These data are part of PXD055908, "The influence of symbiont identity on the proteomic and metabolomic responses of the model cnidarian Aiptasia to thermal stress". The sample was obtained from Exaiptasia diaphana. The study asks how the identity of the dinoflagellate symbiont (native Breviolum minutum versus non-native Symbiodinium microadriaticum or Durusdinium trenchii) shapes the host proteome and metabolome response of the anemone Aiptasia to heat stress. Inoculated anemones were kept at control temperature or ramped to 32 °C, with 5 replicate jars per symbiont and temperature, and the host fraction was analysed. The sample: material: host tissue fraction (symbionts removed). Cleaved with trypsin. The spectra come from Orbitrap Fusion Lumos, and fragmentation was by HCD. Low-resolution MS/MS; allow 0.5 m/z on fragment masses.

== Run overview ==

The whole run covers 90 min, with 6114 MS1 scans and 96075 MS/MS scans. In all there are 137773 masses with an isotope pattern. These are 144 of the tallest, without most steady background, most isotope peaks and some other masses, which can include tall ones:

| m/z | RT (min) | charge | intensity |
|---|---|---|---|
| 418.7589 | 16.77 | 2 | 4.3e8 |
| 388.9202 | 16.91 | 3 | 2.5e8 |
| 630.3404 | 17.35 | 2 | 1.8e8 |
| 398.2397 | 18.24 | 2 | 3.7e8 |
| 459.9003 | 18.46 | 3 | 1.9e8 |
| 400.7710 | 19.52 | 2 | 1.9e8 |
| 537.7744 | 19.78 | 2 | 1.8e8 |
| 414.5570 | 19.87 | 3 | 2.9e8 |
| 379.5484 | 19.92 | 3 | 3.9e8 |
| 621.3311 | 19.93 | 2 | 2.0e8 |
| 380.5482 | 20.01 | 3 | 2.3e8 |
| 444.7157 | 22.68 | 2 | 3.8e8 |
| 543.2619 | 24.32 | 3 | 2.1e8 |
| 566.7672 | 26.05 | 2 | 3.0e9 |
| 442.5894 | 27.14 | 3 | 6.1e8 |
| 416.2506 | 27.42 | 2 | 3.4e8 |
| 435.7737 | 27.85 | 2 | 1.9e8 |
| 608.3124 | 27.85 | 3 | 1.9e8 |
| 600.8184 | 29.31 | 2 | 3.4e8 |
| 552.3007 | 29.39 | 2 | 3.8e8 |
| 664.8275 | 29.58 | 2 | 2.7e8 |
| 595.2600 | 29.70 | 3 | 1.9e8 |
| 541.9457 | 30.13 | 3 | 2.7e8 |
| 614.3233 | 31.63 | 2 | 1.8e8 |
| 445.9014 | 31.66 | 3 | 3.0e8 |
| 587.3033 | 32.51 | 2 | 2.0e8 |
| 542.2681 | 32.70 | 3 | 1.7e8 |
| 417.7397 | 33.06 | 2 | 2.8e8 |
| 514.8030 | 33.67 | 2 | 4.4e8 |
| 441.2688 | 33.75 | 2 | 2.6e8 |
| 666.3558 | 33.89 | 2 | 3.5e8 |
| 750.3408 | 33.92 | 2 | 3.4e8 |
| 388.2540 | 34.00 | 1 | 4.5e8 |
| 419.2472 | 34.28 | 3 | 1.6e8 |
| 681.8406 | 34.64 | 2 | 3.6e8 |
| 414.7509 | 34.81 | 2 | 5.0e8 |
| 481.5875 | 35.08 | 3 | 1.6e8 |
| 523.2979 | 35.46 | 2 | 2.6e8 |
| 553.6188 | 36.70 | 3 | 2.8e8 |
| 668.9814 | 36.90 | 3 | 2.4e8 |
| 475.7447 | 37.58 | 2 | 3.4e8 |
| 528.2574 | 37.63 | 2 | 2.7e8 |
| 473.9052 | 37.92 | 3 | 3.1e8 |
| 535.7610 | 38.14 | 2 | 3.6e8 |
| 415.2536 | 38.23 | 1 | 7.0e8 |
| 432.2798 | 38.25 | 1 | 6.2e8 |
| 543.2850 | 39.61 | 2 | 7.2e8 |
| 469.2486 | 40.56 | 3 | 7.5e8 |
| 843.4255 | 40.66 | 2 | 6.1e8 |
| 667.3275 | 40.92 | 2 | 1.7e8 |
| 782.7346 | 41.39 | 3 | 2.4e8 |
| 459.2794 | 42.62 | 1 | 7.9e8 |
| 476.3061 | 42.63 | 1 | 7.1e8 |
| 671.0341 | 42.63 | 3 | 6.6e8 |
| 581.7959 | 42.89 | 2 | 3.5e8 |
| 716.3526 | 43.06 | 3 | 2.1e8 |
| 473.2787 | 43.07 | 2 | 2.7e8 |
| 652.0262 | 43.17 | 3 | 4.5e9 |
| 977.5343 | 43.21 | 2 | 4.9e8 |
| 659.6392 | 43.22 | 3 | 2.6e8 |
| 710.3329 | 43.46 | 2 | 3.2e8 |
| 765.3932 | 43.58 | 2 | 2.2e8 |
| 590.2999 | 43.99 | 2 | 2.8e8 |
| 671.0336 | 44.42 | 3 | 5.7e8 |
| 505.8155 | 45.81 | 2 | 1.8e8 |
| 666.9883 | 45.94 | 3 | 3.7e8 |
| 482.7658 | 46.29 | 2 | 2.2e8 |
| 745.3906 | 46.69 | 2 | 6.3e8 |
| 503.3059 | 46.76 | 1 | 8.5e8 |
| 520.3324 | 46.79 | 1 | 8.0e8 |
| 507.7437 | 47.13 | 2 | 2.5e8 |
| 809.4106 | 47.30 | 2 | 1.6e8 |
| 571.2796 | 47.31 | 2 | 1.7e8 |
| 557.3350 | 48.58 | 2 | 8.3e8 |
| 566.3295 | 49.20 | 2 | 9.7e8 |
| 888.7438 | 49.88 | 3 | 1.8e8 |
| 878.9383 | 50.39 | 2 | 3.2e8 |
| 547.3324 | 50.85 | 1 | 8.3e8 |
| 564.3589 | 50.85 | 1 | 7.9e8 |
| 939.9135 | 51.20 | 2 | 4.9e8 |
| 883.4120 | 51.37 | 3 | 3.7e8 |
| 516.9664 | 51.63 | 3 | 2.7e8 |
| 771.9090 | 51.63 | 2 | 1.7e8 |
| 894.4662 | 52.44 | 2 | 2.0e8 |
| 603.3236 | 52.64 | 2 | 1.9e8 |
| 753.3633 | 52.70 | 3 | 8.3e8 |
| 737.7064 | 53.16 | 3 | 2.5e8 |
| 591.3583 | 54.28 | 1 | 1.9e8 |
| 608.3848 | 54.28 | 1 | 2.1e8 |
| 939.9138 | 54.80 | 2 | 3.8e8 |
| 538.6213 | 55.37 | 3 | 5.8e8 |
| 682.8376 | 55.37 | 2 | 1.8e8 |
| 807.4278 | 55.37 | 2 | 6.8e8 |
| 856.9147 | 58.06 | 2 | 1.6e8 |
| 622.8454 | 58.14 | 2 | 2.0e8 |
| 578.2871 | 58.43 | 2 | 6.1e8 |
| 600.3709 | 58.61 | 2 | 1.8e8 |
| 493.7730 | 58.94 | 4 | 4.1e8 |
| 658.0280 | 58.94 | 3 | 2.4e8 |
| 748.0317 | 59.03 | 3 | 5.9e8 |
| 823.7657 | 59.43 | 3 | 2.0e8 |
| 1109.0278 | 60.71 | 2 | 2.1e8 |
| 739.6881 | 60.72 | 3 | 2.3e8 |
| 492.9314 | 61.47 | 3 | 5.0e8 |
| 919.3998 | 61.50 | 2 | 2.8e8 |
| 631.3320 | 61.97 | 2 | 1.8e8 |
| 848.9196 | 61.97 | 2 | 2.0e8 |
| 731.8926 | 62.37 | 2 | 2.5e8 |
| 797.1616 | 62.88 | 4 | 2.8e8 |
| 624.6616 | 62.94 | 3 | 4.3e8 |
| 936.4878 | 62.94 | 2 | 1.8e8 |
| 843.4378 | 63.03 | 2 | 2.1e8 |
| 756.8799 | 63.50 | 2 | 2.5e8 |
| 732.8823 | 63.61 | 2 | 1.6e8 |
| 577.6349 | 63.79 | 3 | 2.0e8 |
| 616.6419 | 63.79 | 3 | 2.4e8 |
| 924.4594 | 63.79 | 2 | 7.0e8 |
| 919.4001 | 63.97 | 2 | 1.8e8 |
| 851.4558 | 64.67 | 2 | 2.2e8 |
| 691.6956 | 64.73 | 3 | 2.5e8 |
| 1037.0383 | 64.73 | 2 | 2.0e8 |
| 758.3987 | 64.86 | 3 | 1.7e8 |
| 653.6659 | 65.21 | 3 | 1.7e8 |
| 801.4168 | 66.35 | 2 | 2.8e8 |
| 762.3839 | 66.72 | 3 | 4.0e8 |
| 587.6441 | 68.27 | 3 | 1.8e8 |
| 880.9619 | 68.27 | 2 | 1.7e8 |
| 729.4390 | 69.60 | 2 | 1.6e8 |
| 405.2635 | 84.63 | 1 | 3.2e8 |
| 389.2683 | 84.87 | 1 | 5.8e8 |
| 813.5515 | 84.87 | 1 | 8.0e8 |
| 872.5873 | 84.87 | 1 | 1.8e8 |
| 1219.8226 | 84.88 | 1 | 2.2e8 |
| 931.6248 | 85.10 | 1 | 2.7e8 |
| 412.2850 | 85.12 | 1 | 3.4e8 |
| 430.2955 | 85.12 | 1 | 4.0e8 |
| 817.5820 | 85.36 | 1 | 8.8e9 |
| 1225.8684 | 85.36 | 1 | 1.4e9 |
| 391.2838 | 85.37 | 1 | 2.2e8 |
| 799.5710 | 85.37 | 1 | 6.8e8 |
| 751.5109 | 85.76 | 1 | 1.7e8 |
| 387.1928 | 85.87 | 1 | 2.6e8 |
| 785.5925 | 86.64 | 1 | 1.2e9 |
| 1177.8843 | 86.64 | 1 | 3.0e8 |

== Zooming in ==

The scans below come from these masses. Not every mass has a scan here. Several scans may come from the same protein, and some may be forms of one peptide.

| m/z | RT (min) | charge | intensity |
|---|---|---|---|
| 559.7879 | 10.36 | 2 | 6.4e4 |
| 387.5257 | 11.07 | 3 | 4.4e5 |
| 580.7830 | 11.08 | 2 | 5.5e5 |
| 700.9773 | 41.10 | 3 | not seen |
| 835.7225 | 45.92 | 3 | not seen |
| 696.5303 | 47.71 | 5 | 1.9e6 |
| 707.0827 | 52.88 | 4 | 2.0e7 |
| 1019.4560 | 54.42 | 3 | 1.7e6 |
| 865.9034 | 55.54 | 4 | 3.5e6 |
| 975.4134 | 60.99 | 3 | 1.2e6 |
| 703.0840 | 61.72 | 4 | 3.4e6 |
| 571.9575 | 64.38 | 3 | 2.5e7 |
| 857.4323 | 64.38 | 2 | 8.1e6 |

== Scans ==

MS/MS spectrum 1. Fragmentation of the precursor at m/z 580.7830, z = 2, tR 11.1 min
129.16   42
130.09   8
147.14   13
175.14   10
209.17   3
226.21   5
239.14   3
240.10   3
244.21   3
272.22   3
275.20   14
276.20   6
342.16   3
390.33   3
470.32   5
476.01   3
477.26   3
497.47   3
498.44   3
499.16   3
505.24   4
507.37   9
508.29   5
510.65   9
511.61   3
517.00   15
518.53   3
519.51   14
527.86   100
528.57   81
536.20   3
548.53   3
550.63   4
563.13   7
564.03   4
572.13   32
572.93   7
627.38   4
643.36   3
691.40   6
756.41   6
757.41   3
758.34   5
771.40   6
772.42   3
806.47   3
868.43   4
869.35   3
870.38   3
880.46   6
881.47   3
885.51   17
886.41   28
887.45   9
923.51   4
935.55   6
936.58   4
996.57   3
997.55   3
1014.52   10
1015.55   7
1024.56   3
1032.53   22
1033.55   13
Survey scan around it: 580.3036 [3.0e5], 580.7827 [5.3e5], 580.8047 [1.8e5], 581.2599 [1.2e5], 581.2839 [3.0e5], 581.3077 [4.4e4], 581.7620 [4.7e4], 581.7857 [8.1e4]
Best match: KPEDWDDKK [high]
Matched peaks:
- 147.14: y1
- 275.20: y2
- 390.33: y3
- 505.24: y4
- 691.40: y5
- 806.47: y6
- 935.55: y7
- 1032.53: y8
- 517.00: y8(2+)
- 226.21: b2
- 470.32: b4
- 771.40: b6
- 886.41: b7
- 1014.52: b8
- 129.16: y1-H2O
- 209.17: b2-NH3
- 868.43: b7-H2O
- 996.57: b8-H2O
- 997.55: b8-NH3
- 572.13: prec-H2O(2+)
- 772.42: b6 13C
- 887.45: b7 13C
- 936.58: y7 13C
- 1033.55: y8 13C

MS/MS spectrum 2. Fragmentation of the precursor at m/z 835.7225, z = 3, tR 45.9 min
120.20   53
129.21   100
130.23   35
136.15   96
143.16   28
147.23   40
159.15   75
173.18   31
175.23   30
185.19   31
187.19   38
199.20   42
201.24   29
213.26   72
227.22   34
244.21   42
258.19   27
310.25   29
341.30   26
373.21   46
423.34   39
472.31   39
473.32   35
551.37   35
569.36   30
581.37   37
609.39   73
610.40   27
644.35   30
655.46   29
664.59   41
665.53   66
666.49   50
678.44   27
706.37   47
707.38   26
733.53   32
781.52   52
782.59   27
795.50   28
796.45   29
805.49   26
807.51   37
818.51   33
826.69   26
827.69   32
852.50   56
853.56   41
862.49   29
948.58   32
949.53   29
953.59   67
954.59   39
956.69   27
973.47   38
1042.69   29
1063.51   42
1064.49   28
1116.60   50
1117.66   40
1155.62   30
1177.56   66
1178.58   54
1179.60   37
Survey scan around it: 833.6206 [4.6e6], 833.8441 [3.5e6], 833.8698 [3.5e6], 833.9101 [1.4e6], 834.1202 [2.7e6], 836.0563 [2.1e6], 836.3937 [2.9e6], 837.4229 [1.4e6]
Best match: GEWVHPEIDNPDYTADDKLYK [high]
Matched peaks:
- 147.23: y1
- 310.25: y2
- 423.34: y3
- 551.37: y4
- 666.49: y5
- 781.52: y6
- 852.50: y7
- 953.59: y8
- 1116.60: y9
- 187.19: b2
- 373.21: b3
- 472.31: b4
- 609.39: b5
- 706.37: b6
- 948.58: b8
- 1063.51: b9
- 1177.56: b10
- 827.69: b14(2+)
- 129.21: y1-H2O
- 678.44: a6
- 136.15: Imm-Y
- 159.15: Imm-W
- 610.40: b5 13C
- 707.38: b6 13C
- 782.59: y6 13C
- 954.59: y8 13C
- 1064.49: b9 13C
- 1117.66: y9 13C
- 1178.58: b10 13C

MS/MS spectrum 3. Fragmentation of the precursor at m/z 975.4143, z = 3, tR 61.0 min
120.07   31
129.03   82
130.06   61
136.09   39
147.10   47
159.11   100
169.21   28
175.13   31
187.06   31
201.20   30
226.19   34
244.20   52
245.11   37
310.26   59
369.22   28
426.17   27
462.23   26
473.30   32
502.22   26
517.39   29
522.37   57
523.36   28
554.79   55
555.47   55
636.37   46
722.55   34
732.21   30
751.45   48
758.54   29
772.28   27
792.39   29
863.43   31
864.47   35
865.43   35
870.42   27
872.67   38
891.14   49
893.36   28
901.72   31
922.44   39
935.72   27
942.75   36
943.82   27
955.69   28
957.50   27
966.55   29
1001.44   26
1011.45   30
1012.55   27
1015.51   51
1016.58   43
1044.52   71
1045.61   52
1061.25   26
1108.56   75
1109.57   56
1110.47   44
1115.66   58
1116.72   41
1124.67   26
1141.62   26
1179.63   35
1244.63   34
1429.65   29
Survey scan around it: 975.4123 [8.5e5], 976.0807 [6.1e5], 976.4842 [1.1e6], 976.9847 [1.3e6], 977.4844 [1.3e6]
Best match: KPEDWDDEIDGEWEAPM(+15.99)IDNPDYK isolated at M+1 [high]
Matched peaks:
- 147.10: y1
- 310.26: y2
- 522.37: y4
- 636.37: y5
- 751.45: y6
- 864.47: y7
- 1011.45: y8
- 1108.56: y9
- 554.79: y9(2+)
- 1179.63: y10
- 226.19: b2
- 1015.51: b8
- 1429.65: b12
- 136.09: Imm-Y
- 159.11: Imm-W
- 1109.57: y9 13C

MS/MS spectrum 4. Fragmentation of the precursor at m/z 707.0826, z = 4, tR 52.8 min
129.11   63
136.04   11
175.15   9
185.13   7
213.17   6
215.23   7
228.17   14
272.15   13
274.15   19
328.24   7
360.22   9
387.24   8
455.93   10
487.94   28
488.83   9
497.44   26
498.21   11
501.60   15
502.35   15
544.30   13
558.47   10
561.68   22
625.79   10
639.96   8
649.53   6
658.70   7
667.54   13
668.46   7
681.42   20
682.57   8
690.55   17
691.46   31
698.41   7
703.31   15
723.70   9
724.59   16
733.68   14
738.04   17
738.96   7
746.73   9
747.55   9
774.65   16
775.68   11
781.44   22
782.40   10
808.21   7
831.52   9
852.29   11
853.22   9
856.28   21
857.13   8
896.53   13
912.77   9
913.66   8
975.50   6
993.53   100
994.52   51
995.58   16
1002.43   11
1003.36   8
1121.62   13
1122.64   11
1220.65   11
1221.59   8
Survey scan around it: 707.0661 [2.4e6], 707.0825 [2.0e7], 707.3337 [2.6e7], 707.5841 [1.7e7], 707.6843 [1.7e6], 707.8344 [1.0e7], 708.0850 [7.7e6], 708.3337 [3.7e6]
Best match: C(+39.99)KDDEM(+15.99)SHLYTLIVKPDNTYEVR [medium]
Matched peaks:
- 175.15: y1
- 274.15: y2
- 781.44: y6
- 896.53: y7
- 993.53: y8
- 497.44: y8(2+)
- 1121.62: y9
- 1220.65: y10
- 774.65: y13(2+)
- 856.28: y14(2+)
- 912.77: y15(2+)
- 272.15: b2
- 387.24: b3
- 1002.43: b8
- 558.47: b9(2+)
- 639.96: b10(2+)
- 690.55: b11(2+)
- 746.73: b12(2+)
- 649.53: y5-H2O
- 975.50: y8-H2O
- 681.42: b11-H2O(2+)
- 738.04: b12-H2O(2+)
- 667.54: y11(2+) or y5
- 136.04: Imm-Y
- 782.40: y6 13C
- 994.52: y8 13C
- 1003.36: b8 13C
- 1122.64: y9 13C
- 1221.59: y10 13C

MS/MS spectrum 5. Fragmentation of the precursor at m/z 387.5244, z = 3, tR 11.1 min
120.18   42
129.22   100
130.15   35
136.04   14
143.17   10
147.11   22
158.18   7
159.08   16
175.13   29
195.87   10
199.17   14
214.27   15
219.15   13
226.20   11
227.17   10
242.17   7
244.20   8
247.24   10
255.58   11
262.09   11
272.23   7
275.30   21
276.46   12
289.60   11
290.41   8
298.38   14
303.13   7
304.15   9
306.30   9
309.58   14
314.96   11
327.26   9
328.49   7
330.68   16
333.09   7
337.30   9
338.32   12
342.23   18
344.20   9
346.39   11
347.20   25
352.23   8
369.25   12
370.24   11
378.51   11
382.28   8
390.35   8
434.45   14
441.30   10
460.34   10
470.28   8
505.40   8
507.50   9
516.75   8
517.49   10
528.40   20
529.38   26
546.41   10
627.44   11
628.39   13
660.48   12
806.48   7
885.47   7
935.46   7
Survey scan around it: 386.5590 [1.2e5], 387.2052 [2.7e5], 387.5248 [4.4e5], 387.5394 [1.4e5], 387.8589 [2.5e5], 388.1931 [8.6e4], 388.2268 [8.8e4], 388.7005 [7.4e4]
Same neutral mass as scan 1, at another charge and at about the same time. The peaks in common include scan 1's b4, y1, y2, y3, y4, y6, y7 and y8(2+).
Best match: KPEDWDDKK [high]
Matched peaks:
- 147.11: y1
- 275.30: y2
- 390.35: y3
- 505.40: y4
- 346.39: y5(2+)
- 806.48: y6
- 935.46: y7
- 516.75: y8(2+)
- 226.20: b2
- 470.28: b4
- 129.22: y1-H2O
- 327.26: a3
- 159.08: Imm-W

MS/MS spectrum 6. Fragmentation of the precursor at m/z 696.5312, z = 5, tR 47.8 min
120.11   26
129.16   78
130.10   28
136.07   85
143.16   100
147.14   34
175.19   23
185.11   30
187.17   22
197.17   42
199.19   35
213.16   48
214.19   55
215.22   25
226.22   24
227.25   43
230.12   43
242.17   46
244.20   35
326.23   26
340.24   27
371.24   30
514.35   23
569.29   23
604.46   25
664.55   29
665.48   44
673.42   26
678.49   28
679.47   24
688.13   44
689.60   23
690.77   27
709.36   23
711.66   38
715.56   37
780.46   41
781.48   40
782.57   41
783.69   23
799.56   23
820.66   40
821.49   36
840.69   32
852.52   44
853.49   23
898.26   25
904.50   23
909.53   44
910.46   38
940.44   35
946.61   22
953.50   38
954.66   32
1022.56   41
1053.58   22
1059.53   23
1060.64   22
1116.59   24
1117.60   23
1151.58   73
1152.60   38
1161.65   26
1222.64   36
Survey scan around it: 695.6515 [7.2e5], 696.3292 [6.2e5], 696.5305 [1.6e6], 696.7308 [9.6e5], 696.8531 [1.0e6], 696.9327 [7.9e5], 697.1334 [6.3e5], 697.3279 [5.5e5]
Best match: QIDNPNYKGEWVHPEIDNPDYTADDKLYK isolated at M+1 [fairly high]
Matched peaks:
- 147.14: y1
- 852.52: y7
- 953.50: y8
- 1116.59: y9
- 242.17: b2
- 904.50: b15(2+)
- 129.16: y1-H2O
- 340.24: b3-NH3
- 214.19: a2
- 136.07: Imm-Y
- 853.49: y7 13C

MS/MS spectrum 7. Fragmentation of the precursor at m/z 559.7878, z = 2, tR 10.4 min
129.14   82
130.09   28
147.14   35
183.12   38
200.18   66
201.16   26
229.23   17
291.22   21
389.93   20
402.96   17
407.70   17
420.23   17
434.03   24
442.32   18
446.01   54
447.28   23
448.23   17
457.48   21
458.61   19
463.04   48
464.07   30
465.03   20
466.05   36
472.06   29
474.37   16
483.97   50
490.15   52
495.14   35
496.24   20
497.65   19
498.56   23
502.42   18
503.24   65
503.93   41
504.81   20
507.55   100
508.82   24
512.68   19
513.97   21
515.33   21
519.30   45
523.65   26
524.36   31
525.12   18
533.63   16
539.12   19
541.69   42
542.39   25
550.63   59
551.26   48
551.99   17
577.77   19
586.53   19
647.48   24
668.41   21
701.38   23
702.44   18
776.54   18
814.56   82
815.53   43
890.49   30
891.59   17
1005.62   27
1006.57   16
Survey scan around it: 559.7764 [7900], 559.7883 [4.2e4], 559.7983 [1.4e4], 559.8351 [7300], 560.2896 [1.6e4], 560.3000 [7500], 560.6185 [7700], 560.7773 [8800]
Best match: IDNEKVESGK [high]
Matched peaks:
- 147.14: y1
- 291.22: y3
- 420.23: y4
- 519.30: y5
- 647.48: y6
- 776.54: y7
- 890.49: y8
- 446.01: y8(2+)
- 1005.62: y9
- 503.24: y9(2+)
- 229.23: b2
- 129.14: y1-H2O
- 550.63: prec-H2O(2+)
- 891.59: y8 13C
- 1006.57: y9 13C

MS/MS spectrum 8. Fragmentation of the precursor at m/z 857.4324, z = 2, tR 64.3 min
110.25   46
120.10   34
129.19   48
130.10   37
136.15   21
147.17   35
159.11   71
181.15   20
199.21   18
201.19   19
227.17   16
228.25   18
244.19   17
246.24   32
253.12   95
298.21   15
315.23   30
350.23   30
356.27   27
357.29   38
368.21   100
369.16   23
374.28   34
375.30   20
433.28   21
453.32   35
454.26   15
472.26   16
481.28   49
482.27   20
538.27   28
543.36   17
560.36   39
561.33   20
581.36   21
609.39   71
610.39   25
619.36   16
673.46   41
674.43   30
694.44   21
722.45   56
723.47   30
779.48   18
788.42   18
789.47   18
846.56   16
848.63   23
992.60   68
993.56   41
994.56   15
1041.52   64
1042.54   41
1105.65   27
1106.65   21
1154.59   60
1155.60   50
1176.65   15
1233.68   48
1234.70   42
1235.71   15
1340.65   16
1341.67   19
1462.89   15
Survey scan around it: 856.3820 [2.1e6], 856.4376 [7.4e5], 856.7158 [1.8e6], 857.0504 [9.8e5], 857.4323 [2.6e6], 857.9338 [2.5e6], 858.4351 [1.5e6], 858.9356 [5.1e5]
Best match: HDDIGAIGFDLWQVK [high]
Matched peaks:
- 147.17: y1
- 246.24: y2
- 374.28: y3
- 560.36: y4
- 673.46: y5
- 788.42: y6
- 992.60: y8
- 1105.65: y9
- 1176.65: y10
- 1233.68: y11
- 253.12: b2
- 368.21: b3
- 481.28: b4
- 538.27: b5
- 609.39: b6
- 722.45: b7
- 779.48: b8
- 1041.52: b10
- 1154.59: b11
- 1340.65: b12
- 129.19: y1-H2O
- 228.25: y2-H2O
- 356.27: y3-H2O
- 357.29: y3-NH3
- 543.36: y4-NH3
- 350.23: b3-H2O
- 453.32: a4
- 581.36: a6
- 694.44: a7
- 848.63: prec-H2O(2+)
- 120.10: Imm-F
- 159.11: Imm-W
- 369.16: b3 13C
- 482.27: b4 13C
- 610.39: b6 13C
- 723.47: b7 13C
- 993.56: y8 13C
- 1042.54: b10 13C
- 1106.65: y9 13C
- 1155.60: b11 13C
- 1234.70: y11 13C

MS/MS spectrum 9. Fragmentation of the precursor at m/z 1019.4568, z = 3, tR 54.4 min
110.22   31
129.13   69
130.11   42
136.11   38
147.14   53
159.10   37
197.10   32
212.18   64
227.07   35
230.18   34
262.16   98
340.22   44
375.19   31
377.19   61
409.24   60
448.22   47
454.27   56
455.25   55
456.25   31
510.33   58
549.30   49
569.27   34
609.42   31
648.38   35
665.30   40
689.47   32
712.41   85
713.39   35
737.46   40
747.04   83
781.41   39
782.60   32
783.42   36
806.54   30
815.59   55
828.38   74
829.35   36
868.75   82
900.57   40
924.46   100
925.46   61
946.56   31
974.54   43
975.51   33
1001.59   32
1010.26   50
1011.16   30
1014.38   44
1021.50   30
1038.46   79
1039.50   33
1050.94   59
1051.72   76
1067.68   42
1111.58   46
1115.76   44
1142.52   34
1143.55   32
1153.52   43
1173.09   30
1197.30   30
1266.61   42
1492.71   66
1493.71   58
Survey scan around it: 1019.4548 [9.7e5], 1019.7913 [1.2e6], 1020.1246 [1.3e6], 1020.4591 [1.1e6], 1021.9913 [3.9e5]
Best match: (-17.03)-QIDNPNYKGEWVHPEIDNPDYTADDK [high]
Matched peaks:
- 147.14: y1
- 262.16: y2
- 377.19: y3
- 448.22: y4
- 549.30: y5
- 712.41: y6
- 924.46: y8
- 1038.46: y9
- 1153.52: y10
- 1266.61: y11
- 1492.71: y13
- 747.04: y13(2+)
- 815.59: y14(2+)
- 1050.94: y18(2+)
- 868.75: y22(3+)
- 340.22: b3
- 454.27: b4
- 665.30: b6
- 828.38: b7
- 1142.52: b10
- 1010.26: b17(2+)
- 1115.76: b19(2+)
- 1173.09: b20(2+)
- 129.13: y1-H2O
- 197.10: a2
- 110.22: Imm-H
- 136.11: Imm-Y
- 159.10: Imm-W
- 713.39: y6 13C
- 829.35: b7 13C
- 925.46: y8 13C
- 1039.50: y9 13C
- 1493.71: y13 13C

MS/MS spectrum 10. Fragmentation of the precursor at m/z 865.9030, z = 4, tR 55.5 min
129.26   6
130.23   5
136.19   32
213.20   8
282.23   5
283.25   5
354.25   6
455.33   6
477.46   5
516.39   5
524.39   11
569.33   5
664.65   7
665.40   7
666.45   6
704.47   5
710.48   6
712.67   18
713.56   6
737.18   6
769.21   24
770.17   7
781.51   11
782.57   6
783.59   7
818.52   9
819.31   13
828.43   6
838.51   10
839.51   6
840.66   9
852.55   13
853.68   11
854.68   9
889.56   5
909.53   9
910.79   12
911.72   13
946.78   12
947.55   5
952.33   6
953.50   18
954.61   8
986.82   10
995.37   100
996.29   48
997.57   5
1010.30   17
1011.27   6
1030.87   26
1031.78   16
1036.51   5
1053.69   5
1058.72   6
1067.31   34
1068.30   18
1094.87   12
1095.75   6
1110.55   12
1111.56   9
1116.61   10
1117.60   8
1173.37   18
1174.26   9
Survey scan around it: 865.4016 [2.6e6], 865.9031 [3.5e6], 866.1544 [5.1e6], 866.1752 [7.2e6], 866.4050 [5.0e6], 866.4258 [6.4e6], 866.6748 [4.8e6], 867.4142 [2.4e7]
Compared with scan 9, the neutral mass is about 404.23 Da heavier. Recurring here: that scan's b6, b7, b17(2+) and b20(2+). Shifted by that mass: that scan's y3 to 781.51 (y6 here), y4 to 852.55 (y7 here), y5 to 953.50 (y8 here), y6 to 1116.61 (y9 here).
Best match: (-17.03)-QIDNPNYKGEWVHPEIDNPDYTADDKLYK [fairly high]
Matched peaks:
- 781.51: y6
- 852.55: y7
- 953.50: y8
- 477.46: y8(2+)
- 1116.61: y9
- 665.40: b6
- 828.43: b7
- 1010.30: b17(2+)
- 1173.37: b20(2+)
- 129.26: y1-H2O
- 995.37: b9-H2O
- 1067.31: y18(2+) or b18(2+)
- 136.19: Imm-Y
- 782.57: y6 13C
- 954.61: y8 13C
- 996.29: b9-H2O 13C
- 1117.60: y9 13C

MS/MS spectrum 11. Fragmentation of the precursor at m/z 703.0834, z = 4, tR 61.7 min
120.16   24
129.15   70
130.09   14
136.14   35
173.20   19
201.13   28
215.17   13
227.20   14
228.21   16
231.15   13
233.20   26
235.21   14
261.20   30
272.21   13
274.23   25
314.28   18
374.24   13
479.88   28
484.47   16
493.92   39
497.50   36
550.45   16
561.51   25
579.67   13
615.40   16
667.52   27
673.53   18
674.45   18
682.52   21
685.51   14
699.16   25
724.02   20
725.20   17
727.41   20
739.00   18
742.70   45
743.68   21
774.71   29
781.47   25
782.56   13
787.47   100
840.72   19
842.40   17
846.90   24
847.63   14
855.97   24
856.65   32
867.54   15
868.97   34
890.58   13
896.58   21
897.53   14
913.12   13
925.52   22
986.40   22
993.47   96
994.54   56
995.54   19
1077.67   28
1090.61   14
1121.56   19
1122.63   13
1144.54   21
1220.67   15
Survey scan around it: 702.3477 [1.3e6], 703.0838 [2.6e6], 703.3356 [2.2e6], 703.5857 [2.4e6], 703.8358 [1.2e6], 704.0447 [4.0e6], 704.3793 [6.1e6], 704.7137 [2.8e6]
Best match: C(+39.99)KDDEMSHLYTLIVKPDNTYEVR [medium]
Matched peaks:
- 274.23: y2
- 781.47: y6
- 896.58: y7
- 993.47: y8
- 497.50: y8(2+)
- 1121.56: y9
- 561.51: y9(2+)
- 1220.67: y10
- 724.02: y12(2+)
- 774.71: y13(2+)
- 855.97: y14(2+)
- 727.41: y18(3+)
- 272.21: b2
- 986.40: b8
- 493.92: b8(2+)
- 550.45: b9(2+)
- 682.52: b11(2+)
- 739.00: b12(2+)
- 673.53: b11-H2O(2+)
- 667.52: y5 or y11(2+)
- 136.14: Imm-Y
- 782.56: y6 13C
- 897.53: y7 13C
- 994.54: y8 13C

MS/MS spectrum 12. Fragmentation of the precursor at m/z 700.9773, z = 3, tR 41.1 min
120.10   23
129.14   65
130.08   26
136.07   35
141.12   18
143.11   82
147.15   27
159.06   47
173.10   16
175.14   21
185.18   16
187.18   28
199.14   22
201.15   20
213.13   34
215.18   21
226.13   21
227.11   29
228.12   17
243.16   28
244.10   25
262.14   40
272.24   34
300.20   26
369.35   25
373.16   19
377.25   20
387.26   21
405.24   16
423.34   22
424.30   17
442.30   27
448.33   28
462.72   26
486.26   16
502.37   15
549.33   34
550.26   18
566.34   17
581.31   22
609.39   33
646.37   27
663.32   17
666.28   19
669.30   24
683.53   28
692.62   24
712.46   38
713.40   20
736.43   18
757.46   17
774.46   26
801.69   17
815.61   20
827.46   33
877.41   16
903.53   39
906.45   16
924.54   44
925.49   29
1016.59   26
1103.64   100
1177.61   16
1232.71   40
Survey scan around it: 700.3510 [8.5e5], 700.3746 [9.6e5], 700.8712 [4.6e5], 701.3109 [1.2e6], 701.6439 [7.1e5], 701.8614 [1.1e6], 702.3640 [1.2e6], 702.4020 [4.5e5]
Against scan 2, this peptide measures about 404.24 Da lighter. The peaks in common include that scan's b2, b3, b5, b10 and y1. Shifted by that mass: scan 2's y5 to 262.14 (y2 here), y6 to 377.25 (y3 here), y7 to 448.33 (y4 here), y8 to 549.33 (y5 here), y9 to 712.46 (y6 here).
Best match: GEWVHPEIDNPDYTADDK [high]
Matched peaks:
- 147.15: y1
- 262.14: y2
- 377.25: y3
- 448.33: y4
- 549.33: y5
- 712.46: y6
- 827.46: y7
- 924.54: y8
- 815.61: y14(2+)
- 187.18: b2
- 373.16: b3
- 609.39: b5
- 1177.61: b10
- 129.14: y1-H2O
- 906.45: y8-H2O
- 136.07: Imm-Y
- 159.06: Imm-W
- 713.40: y6 13C
- 925.49: y8 13C

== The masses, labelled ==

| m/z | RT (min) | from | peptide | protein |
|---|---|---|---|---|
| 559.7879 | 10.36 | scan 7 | IDNEKVESGK | Calreticulin (A0A913X949) |
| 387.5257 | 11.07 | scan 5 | KPEDWDDKK | Calreticulin (A0A913X949) |
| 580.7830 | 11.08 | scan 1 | KPEDWDDKK | Calreticulin (A0A913X949) |
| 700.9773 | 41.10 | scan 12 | GEWVHPEIDNPDYTADDK | Calreticulin (A0A913X949) |
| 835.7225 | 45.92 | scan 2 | GEWVHPEIDNPDYTADDKLYK | Calreticulin (A0A913X949) |
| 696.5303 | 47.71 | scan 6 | QIDNPNYKGEWVHPEIDNPDYTADDKLYK isolated at M+1 | Calreticulin (A0A913X949) |
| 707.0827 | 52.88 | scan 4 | C(+39.99)KDDEM(+15.99)SHLYTLIVKPDNTYEVR (uncertain) | Calreticulin (A0A913X949), if the peptide is right |
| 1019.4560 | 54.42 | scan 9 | (-17.03)-QIDNPNYKGEWVHPEIDNPDYTADDK | Calreticulin (A0A913X949) |
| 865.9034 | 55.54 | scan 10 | (-17.03)-QIDNPNYKGEWVHPEIDNPDYTADDKLYK | Calreticulin (A0A913X949) |
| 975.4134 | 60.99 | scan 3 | KPEDWDDEIDGEWEAPM(+15.99)IDNPDYK isolated at M+1 | Calreticulin (A0A913X949) |
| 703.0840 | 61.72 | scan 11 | C(+39.99)KDDEMSHLYTLIVKPDNTYEVR (uncertain) | Calreticulin (A0A913X949), if the peptide is right |
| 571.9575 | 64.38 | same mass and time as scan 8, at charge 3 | HDDIGAIGFDLWQVK | Calreticulin (A0A913X949) |
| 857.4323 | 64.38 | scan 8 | HDDIGAIGFDLWQVK | Calreticulin (A0A913X949) |

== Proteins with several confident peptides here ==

- Scans 1, 2, 3, 5, 6, 7, 8, 9, 10 and 12: 8 peptides of Calreticulin (A0A913X949). These scans cover residues 185-194, 214-222, 248-271 and 278-321 of its 445 residues. Scans 4 and 11 may belong here too.